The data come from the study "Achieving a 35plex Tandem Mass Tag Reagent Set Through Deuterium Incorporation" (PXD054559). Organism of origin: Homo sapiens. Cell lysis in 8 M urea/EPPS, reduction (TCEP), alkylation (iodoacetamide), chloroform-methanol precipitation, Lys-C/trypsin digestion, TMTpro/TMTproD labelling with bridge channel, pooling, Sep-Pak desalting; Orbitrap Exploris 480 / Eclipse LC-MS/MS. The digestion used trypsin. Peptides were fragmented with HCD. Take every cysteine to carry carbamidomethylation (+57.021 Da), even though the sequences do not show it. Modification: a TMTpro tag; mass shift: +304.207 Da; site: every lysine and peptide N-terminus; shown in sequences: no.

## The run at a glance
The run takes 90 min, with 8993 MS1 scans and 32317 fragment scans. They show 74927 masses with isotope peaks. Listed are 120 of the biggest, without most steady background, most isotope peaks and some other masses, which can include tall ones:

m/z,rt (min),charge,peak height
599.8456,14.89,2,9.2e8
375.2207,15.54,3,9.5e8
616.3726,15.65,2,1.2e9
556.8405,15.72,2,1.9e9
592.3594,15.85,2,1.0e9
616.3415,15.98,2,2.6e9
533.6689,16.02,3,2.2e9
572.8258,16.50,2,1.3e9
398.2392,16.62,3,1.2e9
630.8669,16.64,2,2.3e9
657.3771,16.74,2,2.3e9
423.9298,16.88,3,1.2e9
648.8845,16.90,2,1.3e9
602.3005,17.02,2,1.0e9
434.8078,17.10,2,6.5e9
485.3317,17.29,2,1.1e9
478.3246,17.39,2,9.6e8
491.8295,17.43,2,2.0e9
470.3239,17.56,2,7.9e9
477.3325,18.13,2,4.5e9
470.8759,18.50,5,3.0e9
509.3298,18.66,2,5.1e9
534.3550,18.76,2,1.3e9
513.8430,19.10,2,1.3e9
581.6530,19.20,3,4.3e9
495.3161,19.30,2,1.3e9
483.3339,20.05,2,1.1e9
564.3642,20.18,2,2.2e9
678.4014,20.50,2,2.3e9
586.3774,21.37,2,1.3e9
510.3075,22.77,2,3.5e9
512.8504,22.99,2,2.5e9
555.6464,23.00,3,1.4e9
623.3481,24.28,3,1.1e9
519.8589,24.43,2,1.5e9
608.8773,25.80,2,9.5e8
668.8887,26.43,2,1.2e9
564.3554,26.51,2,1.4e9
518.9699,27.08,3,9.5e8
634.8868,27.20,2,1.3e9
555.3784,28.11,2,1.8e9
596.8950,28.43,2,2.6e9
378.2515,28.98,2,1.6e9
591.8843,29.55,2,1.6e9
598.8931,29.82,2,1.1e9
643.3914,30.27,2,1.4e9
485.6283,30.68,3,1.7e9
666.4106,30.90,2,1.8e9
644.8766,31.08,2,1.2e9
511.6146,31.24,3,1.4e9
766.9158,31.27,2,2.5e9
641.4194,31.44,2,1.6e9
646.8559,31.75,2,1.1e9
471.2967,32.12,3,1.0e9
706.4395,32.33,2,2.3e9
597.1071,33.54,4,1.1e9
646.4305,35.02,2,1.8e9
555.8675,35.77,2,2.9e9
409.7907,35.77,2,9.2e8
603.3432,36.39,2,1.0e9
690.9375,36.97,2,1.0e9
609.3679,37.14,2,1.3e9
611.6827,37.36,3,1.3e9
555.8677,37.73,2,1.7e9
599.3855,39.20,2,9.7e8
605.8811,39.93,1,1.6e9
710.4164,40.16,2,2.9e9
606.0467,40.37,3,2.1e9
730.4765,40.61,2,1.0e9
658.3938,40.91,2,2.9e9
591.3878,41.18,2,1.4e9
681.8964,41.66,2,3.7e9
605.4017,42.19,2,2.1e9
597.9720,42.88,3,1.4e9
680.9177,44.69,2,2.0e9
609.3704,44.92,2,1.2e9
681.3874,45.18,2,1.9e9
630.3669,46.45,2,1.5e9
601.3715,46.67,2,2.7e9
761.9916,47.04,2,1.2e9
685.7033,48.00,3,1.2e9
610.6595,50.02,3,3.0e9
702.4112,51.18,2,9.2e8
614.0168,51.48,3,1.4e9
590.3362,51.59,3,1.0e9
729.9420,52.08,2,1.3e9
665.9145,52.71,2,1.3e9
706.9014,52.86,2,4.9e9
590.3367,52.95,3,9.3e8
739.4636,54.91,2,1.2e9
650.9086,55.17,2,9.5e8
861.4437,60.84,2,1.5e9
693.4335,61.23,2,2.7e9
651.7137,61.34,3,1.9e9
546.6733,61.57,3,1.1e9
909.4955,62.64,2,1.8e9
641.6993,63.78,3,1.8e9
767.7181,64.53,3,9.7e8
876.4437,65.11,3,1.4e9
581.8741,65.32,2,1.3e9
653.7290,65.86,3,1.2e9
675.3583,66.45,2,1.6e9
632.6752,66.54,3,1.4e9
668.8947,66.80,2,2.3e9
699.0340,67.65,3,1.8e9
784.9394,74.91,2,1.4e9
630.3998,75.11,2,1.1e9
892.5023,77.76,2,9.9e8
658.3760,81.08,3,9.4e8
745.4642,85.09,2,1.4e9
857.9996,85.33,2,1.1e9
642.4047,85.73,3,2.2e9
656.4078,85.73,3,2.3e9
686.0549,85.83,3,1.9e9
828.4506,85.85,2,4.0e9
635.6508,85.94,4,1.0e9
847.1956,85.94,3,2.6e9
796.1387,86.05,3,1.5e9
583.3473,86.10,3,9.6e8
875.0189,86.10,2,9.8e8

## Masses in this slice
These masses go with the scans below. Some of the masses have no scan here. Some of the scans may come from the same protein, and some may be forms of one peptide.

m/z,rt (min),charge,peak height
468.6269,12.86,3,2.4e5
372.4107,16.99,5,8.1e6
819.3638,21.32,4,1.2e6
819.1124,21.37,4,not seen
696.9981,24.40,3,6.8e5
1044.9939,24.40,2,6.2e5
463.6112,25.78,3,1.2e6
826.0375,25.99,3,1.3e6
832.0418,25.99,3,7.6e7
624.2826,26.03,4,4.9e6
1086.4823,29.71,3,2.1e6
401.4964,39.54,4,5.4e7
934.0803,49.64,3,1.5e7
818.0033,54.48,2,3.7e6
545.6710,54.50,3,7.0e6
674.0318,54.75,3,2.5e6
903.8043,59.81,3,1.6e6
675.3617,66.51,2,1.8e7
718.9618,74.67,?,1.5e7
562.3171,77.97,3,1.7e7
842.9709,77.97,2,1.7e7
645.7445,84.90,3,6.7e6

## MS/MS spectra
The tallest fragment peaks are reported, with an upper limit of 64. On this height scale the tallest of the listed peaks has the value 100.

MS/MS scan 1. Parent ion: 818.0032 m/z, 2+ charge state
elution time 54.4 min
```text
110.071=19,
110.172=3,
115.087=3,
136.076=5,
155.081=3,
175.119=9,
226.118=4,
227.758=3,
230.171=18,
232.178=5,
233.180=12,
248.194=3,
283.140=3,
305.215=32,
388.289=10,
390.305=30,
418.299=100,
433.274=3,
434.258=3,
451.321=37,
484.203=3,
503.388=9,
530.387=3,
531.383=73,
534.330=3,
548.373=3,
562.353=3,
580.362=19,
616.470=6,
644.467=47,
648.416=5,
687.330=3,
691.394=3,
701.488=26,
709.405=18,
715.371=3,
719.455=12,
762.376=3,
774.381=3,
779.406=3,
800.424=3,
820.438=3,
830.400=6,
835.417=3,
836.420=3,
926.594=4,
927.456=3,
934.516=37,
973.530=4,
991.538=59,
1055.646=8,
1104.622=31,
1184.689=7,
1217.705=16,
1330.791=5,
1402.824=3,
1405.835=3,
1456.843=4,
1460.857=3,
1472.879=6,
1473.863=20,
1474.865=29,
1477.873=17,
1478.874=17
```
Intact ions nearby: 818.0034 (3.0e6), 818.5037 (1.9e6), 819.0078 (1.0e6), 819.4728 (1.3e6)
Likeliest peptide: LILGPQEEK
ID confidence: 0.99
Protein: Centromere protein C (CENPC, Q03188)
Peak assignments:
int. GP 155.081
int. PQ 226.118
int. GPQ 283.140
whole tag 305.215
a1 390.305
b1 418.299
y1 451.321
int. PQEE 484.203
a2 503.388
b2 531.383
y2-H2O 562.353
y2 580.362
a3 616.470
b3 644.467
y3-H2O 691.394
b4 701.488
y3 709.405
y4-NH3 820.438
b6 926.594
y5 934.516
y6-H2O 973.530
y6 991.538
b7 1055.646
y7 1104.622
b8 1184.689
y8 1217.705

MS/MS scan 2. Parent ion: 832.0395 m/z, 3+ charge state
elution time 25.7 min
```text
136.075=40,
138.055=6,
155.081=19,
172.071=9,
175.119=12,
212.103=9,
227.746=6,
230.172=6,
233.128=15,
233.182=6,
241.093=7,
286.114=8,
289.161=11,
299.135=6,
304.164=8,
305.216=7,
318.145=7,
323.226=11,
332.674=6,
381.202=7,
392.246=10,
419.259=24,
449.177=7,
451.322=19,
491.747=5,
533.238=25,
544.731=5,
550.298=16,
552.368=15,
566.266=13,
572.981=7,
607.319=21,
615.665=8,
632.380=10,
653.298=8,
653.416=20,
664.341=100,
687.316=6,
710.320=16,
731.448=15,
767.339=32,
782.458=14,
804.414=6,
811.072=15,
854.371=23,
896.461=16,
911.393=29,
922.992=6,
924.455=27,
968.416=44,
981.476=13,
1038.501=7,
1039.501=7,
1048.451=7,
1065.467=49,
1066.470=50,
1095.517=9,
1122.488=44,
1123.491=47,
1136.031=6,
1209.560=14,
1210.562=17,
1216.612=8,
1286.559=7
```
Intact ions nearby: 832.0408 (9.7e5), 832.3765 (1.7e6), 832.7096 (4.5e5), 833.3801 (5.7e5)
Likeliest peptide: NMGGPYGGGNYGPGGSGGSGGYGGR
ID confidence: 0.99
Protein: Heterogeneous nuclear ribonucleoproteins A2/B1 (HNRNPA2B1, P22626)
Peak assignments:
immonium Y 136.075
int. GP 155.081
int. GN 172.071
y1 175.119
int. GGP 212.103
int. GGGN 286.114
y3 289.161
int. PGGS 299.135
whole tag 305.216
y7-H2O²⁺ 318.145
b1 419.259
y13²⁺ 533.238
b2 550.298
y6 566.266
b3 607.319
y7 653.298
b4 664.341
y8 710.320
y9 767.339
y10 854.371
a6 896.461
y11 911.393
b6 924.455
y12 968.416
b7 981.476
b8 1038.501
b8 M+1 1039.501
y13-NH3 1048.451
y13 1065.467
y13 M+1 1066.470
b9 1095.517
y14 1122.488
y14 M+1 1123.491
b10 1209.560
b10 M+1 1210.562

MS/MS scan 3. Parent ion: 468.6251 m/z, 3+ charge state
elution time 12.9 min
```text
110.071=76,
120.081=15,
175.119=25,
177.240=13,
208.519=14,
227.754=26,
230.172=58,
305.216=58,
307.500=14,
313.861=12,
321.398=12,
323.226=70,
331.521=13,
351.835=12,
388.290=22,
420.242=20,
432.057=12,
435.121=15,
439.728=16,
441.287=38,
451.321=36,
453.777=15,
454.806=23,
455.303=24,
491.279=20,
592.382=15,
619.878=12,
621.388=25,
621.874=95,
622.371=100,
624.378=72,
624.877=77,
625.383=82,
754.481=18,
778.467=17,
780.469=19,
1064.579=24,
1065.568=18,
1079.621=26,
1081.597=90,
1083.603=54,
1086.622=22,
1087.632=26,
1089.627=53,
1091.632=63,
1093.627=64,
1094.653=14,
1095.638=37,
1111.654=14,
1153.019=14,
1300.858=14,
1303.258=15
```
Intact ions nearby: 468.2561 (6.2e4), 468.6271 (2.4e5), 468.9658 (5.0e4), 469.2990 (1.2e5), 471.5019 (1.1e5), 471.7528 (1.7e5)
Likeliest peptide: no peptide assigned

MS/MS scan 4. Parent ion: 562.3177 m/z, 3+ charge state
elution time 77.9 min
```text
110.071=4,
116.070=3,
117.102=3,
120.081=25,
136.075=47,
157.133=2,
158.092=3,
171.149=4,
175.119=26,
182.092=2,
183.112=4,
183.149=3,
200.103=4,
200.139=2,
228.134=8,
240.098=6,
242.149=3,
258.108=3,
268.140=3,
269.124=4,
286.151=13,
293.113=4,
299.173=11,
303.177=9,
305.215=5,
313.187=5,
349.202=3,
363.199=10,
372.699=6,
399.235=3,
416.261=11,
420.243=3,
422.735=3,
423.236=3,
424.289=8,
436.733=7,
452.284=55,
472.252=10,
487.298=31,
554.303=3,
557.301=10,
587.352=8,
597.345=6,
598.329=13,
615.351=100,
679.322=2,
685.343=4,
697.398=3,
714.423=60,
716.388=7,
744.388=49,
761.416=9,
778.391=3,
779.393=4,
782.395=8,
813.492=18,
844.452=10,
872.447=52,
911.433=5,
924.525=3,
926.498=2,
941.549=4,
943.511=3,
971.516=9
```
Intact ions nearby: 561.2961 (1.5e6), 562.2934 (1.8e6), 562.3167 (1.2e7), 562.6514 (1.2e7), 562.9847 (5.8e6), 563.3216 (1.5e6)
Likeliest peptide: FYEQVVQAIQR
ID confidence: 0.99
Protein: Protein pelota homolog (PELO, Q9BRX2)
Peak assignments:
immonium F 120.081
immonium Y 136.075
y1-NH3 158.092
y1 175.119
int. QA 200.103
int. QV-CO 200.139
int. QV 228.134
int. EQ-H2O 240.098
int. IQ 242.149
int. EQ 258.108
y2-NH3 286.151
int. YE 293.113
int. VQA 299.173
y2 303.177
whole tag 305.215
int. QAI 313.187
y6-NH3²⁺ 349.202
y3-NH3 399.235
y3 416.261
a1 424.289
b1 452.284
y4 487.298
a2 587.352
y5-NH3 598.329
b2 615.351
y6-NH3 697.398
y6 714.423
a3 716.388
b3 744.388
y7 813.492
a4 844.452
b4 872.447
y8-NH3 924.525
y8 941.549
b5 971.516

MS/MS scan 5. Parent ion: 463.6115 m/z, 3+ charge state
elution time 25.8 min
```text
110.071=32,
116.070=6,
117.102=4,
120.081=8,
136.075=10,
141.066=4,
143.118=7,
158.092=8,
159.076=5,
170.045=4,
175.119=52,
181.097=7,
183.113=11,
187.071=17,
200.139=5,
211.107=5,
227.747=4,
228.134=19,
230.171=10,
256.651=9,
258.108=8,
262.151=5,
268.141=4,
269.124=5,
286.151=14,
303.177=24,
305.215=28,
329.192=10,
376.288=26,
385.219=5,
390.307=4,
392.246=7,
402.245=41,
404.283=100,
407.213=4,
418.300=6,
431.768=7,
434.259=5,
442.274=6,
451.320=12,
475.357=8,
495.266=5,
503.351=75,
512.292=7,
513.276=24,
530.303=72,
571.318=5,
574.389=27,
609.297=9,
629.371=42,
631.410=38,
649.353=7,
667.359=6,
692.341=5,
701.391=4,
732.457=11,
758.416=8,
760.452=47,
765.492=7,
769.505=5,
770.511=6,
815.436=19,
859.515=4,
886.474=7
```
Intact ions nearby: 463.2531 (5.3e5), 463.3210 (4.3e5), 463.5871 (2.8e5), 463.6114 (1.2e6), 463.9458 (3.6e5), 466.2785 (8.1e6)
Likeliest peptide: VVAGEVQVQR
ID confidence: 0.99
Protein: Immunoglobulin superfamily member 8 (IGSF8, Q969P0)
Peak assignments:
y1-NH3 158.092
int. GE-CO 159.076
y1 175.119
int. GE 187.071
int. VQ-CO 200.139
int. VQ 228.134
int. AGE 258.108
y2-NH3 286.151
y2 303.177
whole tag 305.215
a1 376.288
y3-NH3 385.219
y3 402.245
b1 404.283
a2 475.357
b2 503.351
y4-H2O 512.292
y4-NH3 513.276
y4 530.303
b3 574.389
y5 629.371
b4 631.410
a5 732.457
y6 758.416
b5 760.452
y7 815.436
b6 859.515
y8 886.474

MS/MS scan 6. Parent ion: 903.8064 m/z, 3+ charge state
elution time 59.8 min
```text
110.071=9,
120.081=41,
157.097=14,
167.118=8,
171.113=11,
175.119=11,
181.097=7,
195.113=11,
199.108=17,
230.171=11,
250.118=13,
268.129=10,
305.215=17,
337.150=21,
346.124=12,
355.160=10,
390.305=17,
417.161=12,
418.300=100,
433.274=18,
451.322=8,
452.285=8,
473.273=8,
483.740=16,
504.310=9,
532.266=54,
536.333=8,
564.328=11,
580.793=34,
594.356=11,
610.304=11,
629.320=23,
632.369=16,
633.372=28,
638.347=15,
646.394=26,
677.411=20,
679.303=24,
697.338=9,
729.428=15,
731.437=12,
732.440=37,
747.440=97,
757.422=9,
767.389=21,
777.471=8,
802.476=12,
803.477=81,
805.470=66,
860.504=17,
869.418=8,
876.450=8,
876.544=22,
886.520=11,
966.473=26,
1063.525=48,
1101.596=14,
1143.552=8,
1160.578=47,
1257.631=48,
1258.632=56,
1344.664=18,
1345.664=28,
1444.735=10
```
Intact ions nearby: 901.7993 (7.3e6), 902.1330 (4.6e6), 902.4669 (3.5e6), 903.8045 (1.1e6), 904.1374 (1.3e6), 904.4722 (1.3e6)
Likeliest peptide: IPMTPTSSFVSPPPPTASPHSNR
ID confidence: 0.99
Protein: Interferon regulatory factor 2-binding protein 2 (IRF2BP2, Q7Z5L9)
Peak assignments:
immonium H 110.071
immonium F 120.081
int. PP-CO 167.118
int. TP-CO 171.113
y1 175.119
int. TP-H2O 181.097
int. PP 195.113
int. TP 199.108
whole tag 305.215
a1 390.305
b1 418.300
y9²⁺ 483.740
y10²⁺ 532.266
y11²⁺ 580.793
y5 610.304
y12²⁺ 629.320
b3 646.394
y6 697.338
b4-H2O 729.428
b4 747.440
y8 869.418
y9 966.473
y10 1063.525
b8-H2O 1101.596
y11-NH3 1143.552
y11 1160.578
y12 1257.631
y12 M+1 1258.632
y13 1344.664
y13 M+1 1345.664

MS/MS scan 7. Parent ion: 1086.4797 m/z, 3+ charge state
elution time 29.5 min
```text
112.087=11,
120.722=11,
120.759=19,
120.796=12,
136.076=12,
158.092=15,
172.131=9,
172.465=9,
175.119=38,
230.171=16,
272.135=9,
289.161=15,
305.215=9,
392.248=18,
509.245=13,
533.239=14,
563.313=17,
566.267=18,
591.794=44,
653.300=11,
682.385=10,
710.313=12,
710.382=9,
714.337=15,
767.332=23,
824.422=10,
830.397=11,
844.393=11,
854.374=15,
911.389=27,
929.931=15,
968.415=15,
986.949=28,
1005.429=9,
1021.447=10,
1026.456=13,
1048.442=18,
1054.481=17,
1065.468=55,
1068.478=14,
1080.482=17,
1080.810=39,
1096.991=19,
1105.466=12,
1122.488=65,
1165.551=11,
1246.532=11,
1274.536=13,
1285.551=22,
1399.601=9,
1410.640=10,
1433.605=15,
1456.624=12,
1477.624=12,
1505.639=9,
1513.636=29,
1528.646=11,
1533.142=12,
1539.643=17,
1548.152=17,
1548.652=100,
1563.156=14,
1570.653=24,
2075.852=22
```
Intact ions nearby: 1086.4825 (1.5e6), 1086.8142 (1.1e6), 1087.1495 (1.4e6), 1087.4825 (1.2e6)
Against scan 2, this peptide measures about 763.32 Da heavier. Shared peaks include scan 2's y7, y8, y10, y11, y12, y13, y13²⁺ and y14.
Likeliest peptide: SGNFGGSRN[+0.9840]MGGPYGGGNYGPGGSGGSGGYGGR
ID confidence: 0.98
Protein: Heterogeneous nuclear ribonucleoproteins A2/B1 (HNRNPA2B1, P22626)
Peak assignments:
immonium R-NH3 112.087
immonium Y 136.076
y1-NH3 158.092
y1 175.119
y3-NH3 272.135
y3 289.161
whole tag 305.215
b1 392.248
y5 509.245
y13²⁺ 533.239
b3 563.313
y6 566.267
b9²⁺ 591.794
y7 653.300
a4 682.385
y8 710.313
b4 710.382
b12²⁺ 714.337
b6 824.422
b14²⁺ 844.393
y10 854.374
y11 911.389
b17²⁺ 929.931
y12 968.415
b18²⁺ 986.949
y13-NH3 1048.442
y13 1065.468
b19²⁺ 1068.478
parent-H2O³⁺ 1080.482
parent-NH3³⁺ 1080.810
b20²⁺ 1096.991
y14-NH3 1105.466
y14 1122.488
b9-NH3 1165.551
y29²⁺ 1274.536
y15 1285.551
y16 1399.601
b12-NH3 1410.640
y32²⁺ 1433.605
y17 1456.624
y18 1513.636
b32-H2O²⁺ 1533.142
y19 1570.653
y24 2075.852

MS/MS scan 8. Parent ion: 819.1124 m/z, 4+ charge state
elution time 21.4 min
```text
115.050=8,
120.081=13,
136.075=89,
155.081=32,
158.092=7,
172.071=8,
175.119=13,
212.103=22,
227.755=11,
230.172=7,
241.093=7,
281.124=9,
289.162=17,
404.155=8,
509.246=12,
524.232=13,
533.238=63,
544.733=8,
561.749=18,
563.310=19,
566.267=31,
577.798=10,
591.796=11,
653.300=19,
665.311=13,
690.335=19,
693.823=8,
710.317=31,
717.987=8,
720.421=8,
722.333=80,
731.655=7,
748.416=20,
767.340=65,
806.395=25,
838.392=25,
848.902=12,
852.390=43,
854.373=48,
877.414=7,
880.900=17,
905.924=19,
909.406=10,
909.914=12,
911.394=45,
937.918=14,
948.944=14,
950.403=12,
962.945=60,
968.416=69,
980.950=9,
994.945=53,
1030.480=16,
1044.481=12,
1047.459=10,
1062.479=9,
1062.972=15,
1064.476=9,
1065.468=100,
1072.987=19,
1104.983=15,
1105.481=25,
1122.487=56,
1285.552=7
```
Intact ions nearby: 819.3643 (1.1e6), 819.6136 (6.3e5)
Relative to scan 7, the neutral mass is about 16.00 Da heavier. Recurring here: that scan's y8, y10, y11, y12, y13, y13²⁺, y14 and y15. Moved by the same mass, divided by the ion's charge: scan 7's b12²⁺ to 722.333, b14²⁺ to 852.390, b17²⁺ to 937.918, b18²⁺ to 994.945, b20²⁺ to 1104.983.
Likeliest peptide: SGNFGGSRN[+0.9840]M[+15.9949]GGPYGGGNYGPGGSGGSGGYGGR
ID confidence: 0.90
Protein: Heterogeneous nuclear ribonucleoproteins A2/B1 (HNRNPA2B1, P22626)
Peak assignments:
int. GG 115.050
immonium F 120.081
immonium Y 136.075
int. GP 155.081
y1-NH3 158.092
int. GN 172.071
y1 175.119
int. GGP 212.103
y3 289.162
y5 509.246
y13-H2O²⁺ 524.232
y13²⁺ 533.238
y14²⁺ 561.749
b3 563.310
y6 566.267
b9²⁺ 591.796
y7 653.300
b10²⁺ 665.311
b11²⁺ 693.823
y8 710.317
b12²⁺ 722.333
y9 767.340
b14²⁺ 852.390
y10 854.373
b15²⁺ 880.900
b16²⁺ 909.406
b16²⁺ M+1 909.914
y11 911.394
b17²⁺ 937.918
y12-H2O 950.403
y12 968.416
b18²⁺ 994.945
y13-H2O 1047.459
y13 1065.468
b20²⁺ 1104.983
b20²⁺ M+1 1105.481
y14 1122.487
y15 1285.552

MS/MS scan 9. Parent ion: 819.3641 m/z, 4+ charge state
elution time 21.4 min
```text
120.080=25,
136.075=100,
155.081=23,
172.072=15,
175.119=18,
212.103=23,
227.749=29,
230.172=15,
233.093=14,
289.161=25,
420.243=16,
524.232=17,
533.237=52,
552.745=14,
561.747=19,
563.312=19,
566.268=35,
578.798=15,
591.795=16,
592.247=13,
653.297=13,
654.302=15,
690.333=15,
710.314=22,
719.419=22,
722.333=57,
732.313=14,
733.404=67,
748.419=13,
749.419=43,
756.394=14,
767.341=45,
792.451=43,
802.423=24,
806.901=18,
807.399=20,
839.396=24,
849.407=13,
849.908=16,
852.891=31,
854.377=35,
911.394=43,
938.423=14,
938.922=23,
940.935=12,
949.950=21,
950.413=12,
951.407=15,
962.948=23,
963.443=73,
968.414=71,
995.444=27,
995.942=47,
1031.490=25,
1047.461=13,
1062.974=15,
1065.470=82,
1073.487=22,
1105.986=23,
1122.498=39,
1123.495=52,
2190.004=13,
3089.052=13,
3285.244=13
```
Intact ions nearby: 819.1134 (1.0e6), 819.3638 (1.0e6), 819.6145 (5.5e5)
Likeliest peptide: SGNFGGSRN[+0.9840]M[+15.9949]GGPYGGGNYGPGGSGGSGGYGGR via the M+1 peak
ID confidence: 0.90
Protein: Heterogeneous nuclear ribonucleoproteins A2/B1 (HNRNPA2B1, P22626)
Peak assignments:
immonium F 120.080
immonium Y 136.075
int. GP 155.081
int. GN 172.072
y1 175.119
int. GGP 212.103
y3 289.161
y13-H2O²⁺ 524.232
y13²⁺ 533.237
y14-H2O²⁺ 552.745
y14²⁺ 561.747
b3 563.312
y6 566.268
b9²⁺ 591.795
y7 653.297
y7 M+1 654.302
y8 710.314
b12²⁺ 722.333
y9 767.341
b6-NH3 807.399
y10 854.377
y11 911.394
y12-H2O 950.413
y12-H2O M+1 951.407
y12 968.414
y13-H2O 1047.461
y13 1065.470
y14 1122.498
y14 M+1 1123.495

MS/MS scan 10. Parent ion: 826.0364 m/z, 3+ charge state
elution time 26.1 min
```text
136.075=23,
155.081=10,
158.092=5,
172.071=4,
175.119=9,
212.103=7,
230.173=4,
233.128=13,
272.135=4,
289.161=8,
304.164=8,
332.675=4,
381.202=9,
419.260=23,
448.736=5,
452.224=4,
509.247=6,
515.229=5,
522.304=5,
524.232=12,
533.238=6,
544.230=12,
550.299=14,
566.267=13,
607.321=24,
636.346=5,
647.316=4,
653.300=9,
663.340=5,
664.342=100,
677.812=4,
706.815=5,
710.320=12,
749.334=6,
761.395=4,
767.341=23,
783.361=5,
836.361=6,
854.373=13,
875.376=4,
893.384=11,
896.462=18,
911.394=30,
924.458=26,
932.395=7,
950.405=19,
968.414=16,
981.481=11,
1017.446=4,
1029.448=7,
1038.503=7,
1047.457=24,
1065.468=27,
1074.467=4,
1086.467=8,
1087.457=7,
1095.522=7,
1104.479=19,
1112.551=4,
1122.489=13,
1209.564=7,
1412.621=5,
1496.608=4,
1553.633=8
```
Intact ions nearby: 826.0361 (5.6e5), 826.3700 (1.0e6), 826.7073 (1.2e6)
Likeliest peptide: not identified

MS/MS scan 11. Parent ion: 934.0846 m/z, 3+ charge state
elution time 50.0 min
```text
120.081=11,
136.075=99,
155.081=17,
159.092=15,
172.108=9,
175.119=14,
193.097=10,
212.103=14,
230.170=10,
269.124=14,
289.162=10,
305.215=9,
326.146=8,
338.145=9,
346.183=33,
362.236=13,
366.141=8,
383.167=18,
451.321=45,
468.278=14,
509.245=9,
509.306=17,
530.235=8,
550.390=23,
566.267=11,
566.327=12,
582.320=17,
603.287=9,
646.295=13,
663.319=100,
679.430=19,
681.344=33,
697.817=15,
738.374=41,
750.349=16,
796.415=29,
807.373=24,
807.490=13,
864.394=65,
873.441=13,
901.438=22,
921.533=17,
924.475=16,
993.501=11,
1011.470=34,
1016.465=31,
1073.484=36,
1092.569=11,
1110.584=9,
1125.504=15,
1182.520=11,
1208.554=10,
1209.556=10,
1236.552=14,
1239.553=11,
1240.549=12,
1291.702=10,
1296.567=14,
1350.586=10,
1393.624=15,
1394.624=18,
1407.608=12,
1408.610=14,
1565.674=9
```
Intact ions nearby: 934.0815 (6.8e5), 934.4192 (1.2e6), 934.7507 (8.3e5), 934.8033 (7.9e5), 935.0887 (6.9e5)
Likeliest peptide: GFGDGYN[+0.9840]GYGGGPGGGNFGGSPGYGGGR
ID confidence: 0.99
Protein: Heterogeneous nuclear ribonucleoproteins A2/B1 (HNRNPA2B1, P22626)
Peak assignments:
immonium F 120.081
immonium Y 136.075
int. GP 155.081
y1 175.119
int. GGP 212.103
int. GGGP 269.124
y3 289.162
whole tag 305.215
y4 346.183
b1 362.236
int. PGGGN 383.167
y5 509.245
b2 509.306
int. PGGGNF 530.235
y6 566.267
b3 566.327
y7-NH3 646.295
y7 663.319
b4 681.344
b5 738.374
y8 750.349
y9 807.373
y10 864.394
a6 873.441
b6 901.438
y11 1011.470
b7 1016.465
b8 1073.484
y12 1125.504
y13 1182.520
a9 1208.554
a9 M+1 1209.556
b9 1236.552
y14 1239.553
y14 M+1 1240.549
y15 1296.567
b11 1350.586
y16 1393.624
y16 M+1 1394.624
b12 1407.608
b12 M+1 1408.610

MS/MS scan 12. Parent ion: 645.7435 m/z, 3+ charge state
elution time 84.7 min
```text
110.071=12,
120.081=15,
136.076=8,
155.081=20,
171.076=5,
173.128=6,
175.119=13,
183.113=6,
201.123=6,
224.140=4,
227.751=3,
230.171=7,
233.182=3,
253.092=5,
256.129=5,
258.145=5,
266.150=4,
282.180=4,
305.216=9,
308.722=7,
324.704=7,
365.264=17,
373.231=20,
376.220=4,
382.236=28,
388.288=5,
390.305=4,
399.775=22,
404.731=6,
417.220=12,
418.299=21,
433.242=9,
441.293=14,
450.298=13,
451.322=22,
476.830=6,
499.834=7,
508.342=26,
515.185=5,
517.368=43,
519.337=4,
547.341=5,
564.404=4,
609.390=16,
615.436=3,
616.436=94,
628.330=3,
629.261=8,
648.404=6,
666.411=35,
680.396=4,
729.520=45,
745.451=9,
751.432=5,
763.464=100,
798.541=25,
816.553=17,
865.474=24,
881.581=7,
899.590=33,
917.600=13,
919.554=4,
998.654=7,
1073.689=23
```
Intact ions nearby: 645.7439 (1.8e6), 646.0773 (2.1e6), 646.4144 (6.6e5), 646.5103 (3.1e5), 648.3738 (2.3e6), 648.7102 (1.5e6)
Likeliest peptide: LVVLSTVGVPGTGK
ID confidence: 0.99
Protein: Up-regulator of cell proliferation (URGCP, Q8TCY9)
Peak assignments:
int. PG 155.081
int. LS-CO 173.128
int. LS-H2O 183.113
int. LS 201.123
int. PGT 256.129
int. TVG 258.145
whole tag 305.216
y4-H2O²⁺ 324.704
y5-H2O²⁺ 373.231
y5²⁺ 382.236
a1 390.305
b1 418.299
y1 451.322
y2 508.342
b2 517.368
y3 609.390
b3 616.436
y4-H2O 648.404
y4 666.411
b4 729.520
y5-H2O 745.451
y5 763.464
b5-H2O 798.541
b5 816.553
b6-H2O 899.590
b6 917.600
y7 919.554
b7-H2O 998.654
b8 1073.689

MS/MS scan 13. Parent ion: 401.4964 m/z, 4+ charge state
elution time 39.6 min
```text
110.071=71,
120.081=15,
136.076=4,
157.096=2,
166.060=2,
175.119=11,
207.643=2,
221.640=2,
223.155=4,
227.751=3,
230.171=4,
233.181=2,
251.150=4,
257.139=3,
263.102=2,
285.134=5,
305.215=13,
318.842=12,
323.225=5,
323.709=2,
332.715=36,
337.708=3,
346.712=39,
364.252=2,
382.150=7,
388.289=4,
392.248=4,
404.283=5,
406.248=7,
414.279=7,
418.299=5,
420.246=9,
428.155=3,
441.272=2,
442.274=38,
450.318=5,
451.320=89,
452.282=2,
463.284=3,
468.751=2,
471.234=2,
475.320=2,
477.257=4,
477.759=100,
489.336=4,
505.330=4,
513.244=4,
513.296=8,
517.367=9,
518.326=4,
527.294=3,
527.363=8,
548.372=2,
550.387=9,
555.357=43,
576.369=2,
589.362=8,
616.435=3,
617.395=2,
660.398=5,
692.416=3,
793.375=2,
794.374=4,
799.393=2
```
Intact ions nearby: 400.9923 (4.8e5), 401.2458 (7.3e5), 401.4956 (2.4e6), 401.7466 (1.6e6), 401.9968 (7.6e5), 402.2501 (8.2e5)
Likeliest peptide: HIHFDVVK
ID confidence: 0.99
Protein: Protein pelota homolog (PELO, Q9BRX2)
Peak assignments:
immonium H 110.071
immonium F 120.081
b1²⁺ 221.640
int. IH-CO 223.155
int. IH 251.150
int. HF-CO 257.139
int. FD 263.102
int. HF 285.134
whole tag 305.215
b5³⁺ 318.842
b3-H2O²⁺ 337.708
b3²⁺ 346.712
a1 414.279
b4²⁺ 420.246
b1 442.274
y1 451.320
b5-H2O²⁺ 468.751
b5²⁺ 477.759
int. IHFD 513.244
b6²⁺ 527.294
a2 527.363
y2 550.387
b2 555.357
b3 692.416

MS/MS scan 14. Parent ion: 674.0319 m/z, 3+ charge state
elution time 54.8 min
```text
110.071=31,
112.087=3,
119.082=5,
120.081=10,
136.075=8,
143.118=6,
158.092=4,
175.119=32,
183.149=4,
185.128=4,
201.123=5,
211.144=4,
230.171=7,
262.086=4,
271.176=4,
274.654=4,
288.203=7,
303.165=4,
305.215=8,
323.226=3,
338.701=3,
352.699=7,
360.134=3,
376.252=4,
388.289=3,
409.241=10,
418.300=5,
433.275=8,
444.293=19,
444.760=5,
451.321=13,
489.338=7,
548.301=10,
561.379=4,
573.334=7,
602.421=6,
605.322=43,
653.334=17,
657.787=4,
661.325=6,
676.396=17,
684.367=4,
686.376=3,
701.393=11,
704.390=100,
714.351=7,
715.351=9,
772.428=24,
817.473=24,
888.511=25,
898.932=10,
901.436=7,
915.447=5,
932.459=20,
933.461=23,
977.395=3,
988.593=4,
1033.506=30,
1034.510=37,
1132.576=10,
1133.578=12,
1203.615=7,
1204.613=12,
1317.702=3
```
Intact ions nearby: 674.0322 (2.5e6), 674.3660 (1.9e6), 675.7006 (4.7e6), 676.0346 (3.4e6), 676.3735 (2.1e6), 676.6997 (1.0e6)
Likeliest peptide: QDGVLAVTCAQEGVIR
ID confidence: 0.99
Protein: Acyl-coenzyme A thioesterase 8 (ACOT8, O14734)
Peak assignments:
immonium R-NH3 112.087
y1-NH3 158.092
y1 175.119
int. LA 185.128
int. VT 201.123
int. TC 262.086
y2-NH3 271.176
y2 288.203
whole tag 305.215
int. CAQ 360.134
b1 433.275
y4 444.293
b2 548.301
y5 573.334
b3 605.322
a4 676.396
y6-NH3 684.367
b4-H2O 686.376
y6 701.393
b4 704.390
y7 772.428
b5 817.473
b6 888.511
y8 932.459
y9 1033.506
y9 M+1 1034.510
y10 1132.576
y10 M+1 1133.578
y11 1203.615

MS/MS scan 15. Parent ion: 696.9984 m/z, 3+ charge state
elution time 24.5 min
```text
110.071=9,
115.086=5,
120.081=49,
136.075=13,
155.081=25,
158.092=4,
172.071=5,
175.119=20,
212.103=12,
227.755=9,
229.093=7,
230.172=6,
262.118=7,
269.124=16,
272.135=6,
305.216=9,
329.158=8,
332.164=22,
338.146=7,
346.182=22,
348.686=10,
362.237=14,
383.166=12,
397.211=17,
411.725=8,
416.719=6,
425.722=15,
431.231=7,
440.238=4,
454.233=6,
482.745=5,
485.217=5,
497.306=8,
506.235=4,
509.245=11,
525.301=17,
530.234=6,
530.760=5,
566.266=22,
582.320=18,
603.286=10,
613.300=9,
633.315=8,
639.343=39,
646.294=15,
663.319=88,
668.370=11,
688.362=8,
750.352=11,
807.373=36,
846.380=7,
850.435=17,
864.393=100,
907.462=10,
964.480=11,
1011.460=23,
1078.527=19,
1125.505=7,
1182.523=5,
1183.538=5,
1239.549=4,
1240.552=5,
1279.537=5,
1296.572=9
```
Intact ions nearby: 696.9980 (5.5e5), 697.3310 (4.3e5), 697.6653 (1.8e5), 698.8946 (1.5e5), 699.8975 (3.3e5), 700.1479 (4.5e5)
Relative to scan 11, the neutral mass is about 711.26 Da lighter. Shared peaks include that scan's y8, y9, y10, y11, y12, y13, y14 and y15. Shifted by that mass: scan 11's b9 to 525.301 (b2 here).
Likeliest peptide: GYGGGPGGGNFGGSPGYGGGR
ID confidence: 0.99
Protein: Heterogeneous nuclear ribonucleoproteins A2/B1 (HNRNPA2B1, P22626)
Peak assignments:
immonium F 120.081
immonium Y 136.075
int. GP 155.081
y1-NH3 158.092
int. GN 172.071
y1 175.119
int. GGP 212.103
int. GGN 229.093
int. NF 262.118
int. GGGP 269.124
y3-NH3 272.135
whole tag 305.216
y4-NH3 329.158
y7²⁺ 332.164
y4 346.182
b1 362.237
int. PGGGN 383.166
a2 497.306
y11²⁺ 506.235
y5 509.245
b2 525.301
int. PGGGNF 530.234
y6 566.266
b3 582.320
b4 639.343
y7-NH3 646.294
y7 663.319
y8 750.352
y9 807.373
y10-H2O 846.380
b7 850.435
y10 864.393
b8 907.462
b9 964.480
y11 1011.460
b10 1078.527
y12 1125.505
y13 1182.523
y14 1239.549
y14 M+1 1240.552
y15-NH3 1279.537
y15 1296.572

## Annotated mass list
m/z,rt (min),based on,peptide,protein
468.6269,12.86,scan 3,unknown,-
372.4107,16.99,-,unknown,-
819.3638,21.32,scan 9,SGNFGGSRN[+0.9840]M[+15.9949]GGPYGGGNYGPGGSGGSGGYGGR via the M+1 peak,HNRNPA2B1
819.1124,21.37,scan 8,SGNFGGSRN[+0.9840]M[+15.9949]GGPYGGGNYGPGGSGGSGGYGGR,HNRNPA2B1
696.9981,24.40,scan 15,GYGGGPGGGNFGGSPGYGGGR,HNRNPA2B1
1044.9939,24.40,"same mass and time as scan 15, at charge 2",GYGGGPGGGNFGGSPGYGGGR,HNRNPA2B1
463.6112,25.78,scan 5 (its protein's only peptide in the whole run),VVAGEVQVQR,IGSF8 (rests on one peptide)
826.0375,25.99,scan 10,unknown,-
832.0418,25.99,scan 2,NMGGPYGGGNYGPGGSGGSGGYGGR,HNRNPA2B1
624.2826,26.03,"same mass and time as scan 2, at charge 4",NMGGPYGGGNYGPGGSGGSGGYGGR,HNRNPA2B1
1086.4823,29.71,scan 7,SGNFGGSRN[+0.9840]MGGPYGGGNYGPGGSGGSGGYGGR,HNRNPA2B1
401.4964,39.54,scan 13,HIHFDVVK,PELO
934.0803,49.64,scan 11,GFGDGYN[+0.9840]GYGGGPGGGNFGGSPGYGGGR,HNRNPA2B1
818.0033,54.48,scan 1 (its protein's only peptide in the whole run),LILGPQEEK,CENPC (rests on one peptide)
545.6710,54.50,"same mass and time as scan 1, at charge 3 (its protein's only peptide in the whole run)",LILGPQEEK,CENPC (rests on one peptide)
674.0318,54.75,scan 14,QDGVLAVTCAQEGVIR,ACOT8
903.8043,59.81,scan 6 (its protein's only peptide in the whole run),IPMTPTSSFVSPPPPTASPHSNR,IRF2BP2 (rests on one peptide)
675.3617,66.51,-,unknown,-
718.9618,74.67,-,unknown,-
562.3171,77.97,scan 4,FYEQVVQAIQR,PELO
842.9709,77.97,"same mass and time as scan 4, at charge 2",FYEQVVQAIQR,PELO
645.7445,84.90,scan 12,LVVLSTVGVPGTGK,URGCP

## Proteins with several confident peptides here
- Scans 2, 7, 8, 9, 11 and 15: 4 peptides of Heterogeneous nuclear ribonucleoproteins A2/B1 (HNRNPA2B1, P22626). These scans cover residues 239-266 and 318-350 of its 353 residues.
- Scans 4 and 13: 2 peptides of Protein pelota homolog (PELO, Q9BRX2). These scans cover residues 185-203 of its 385 residues.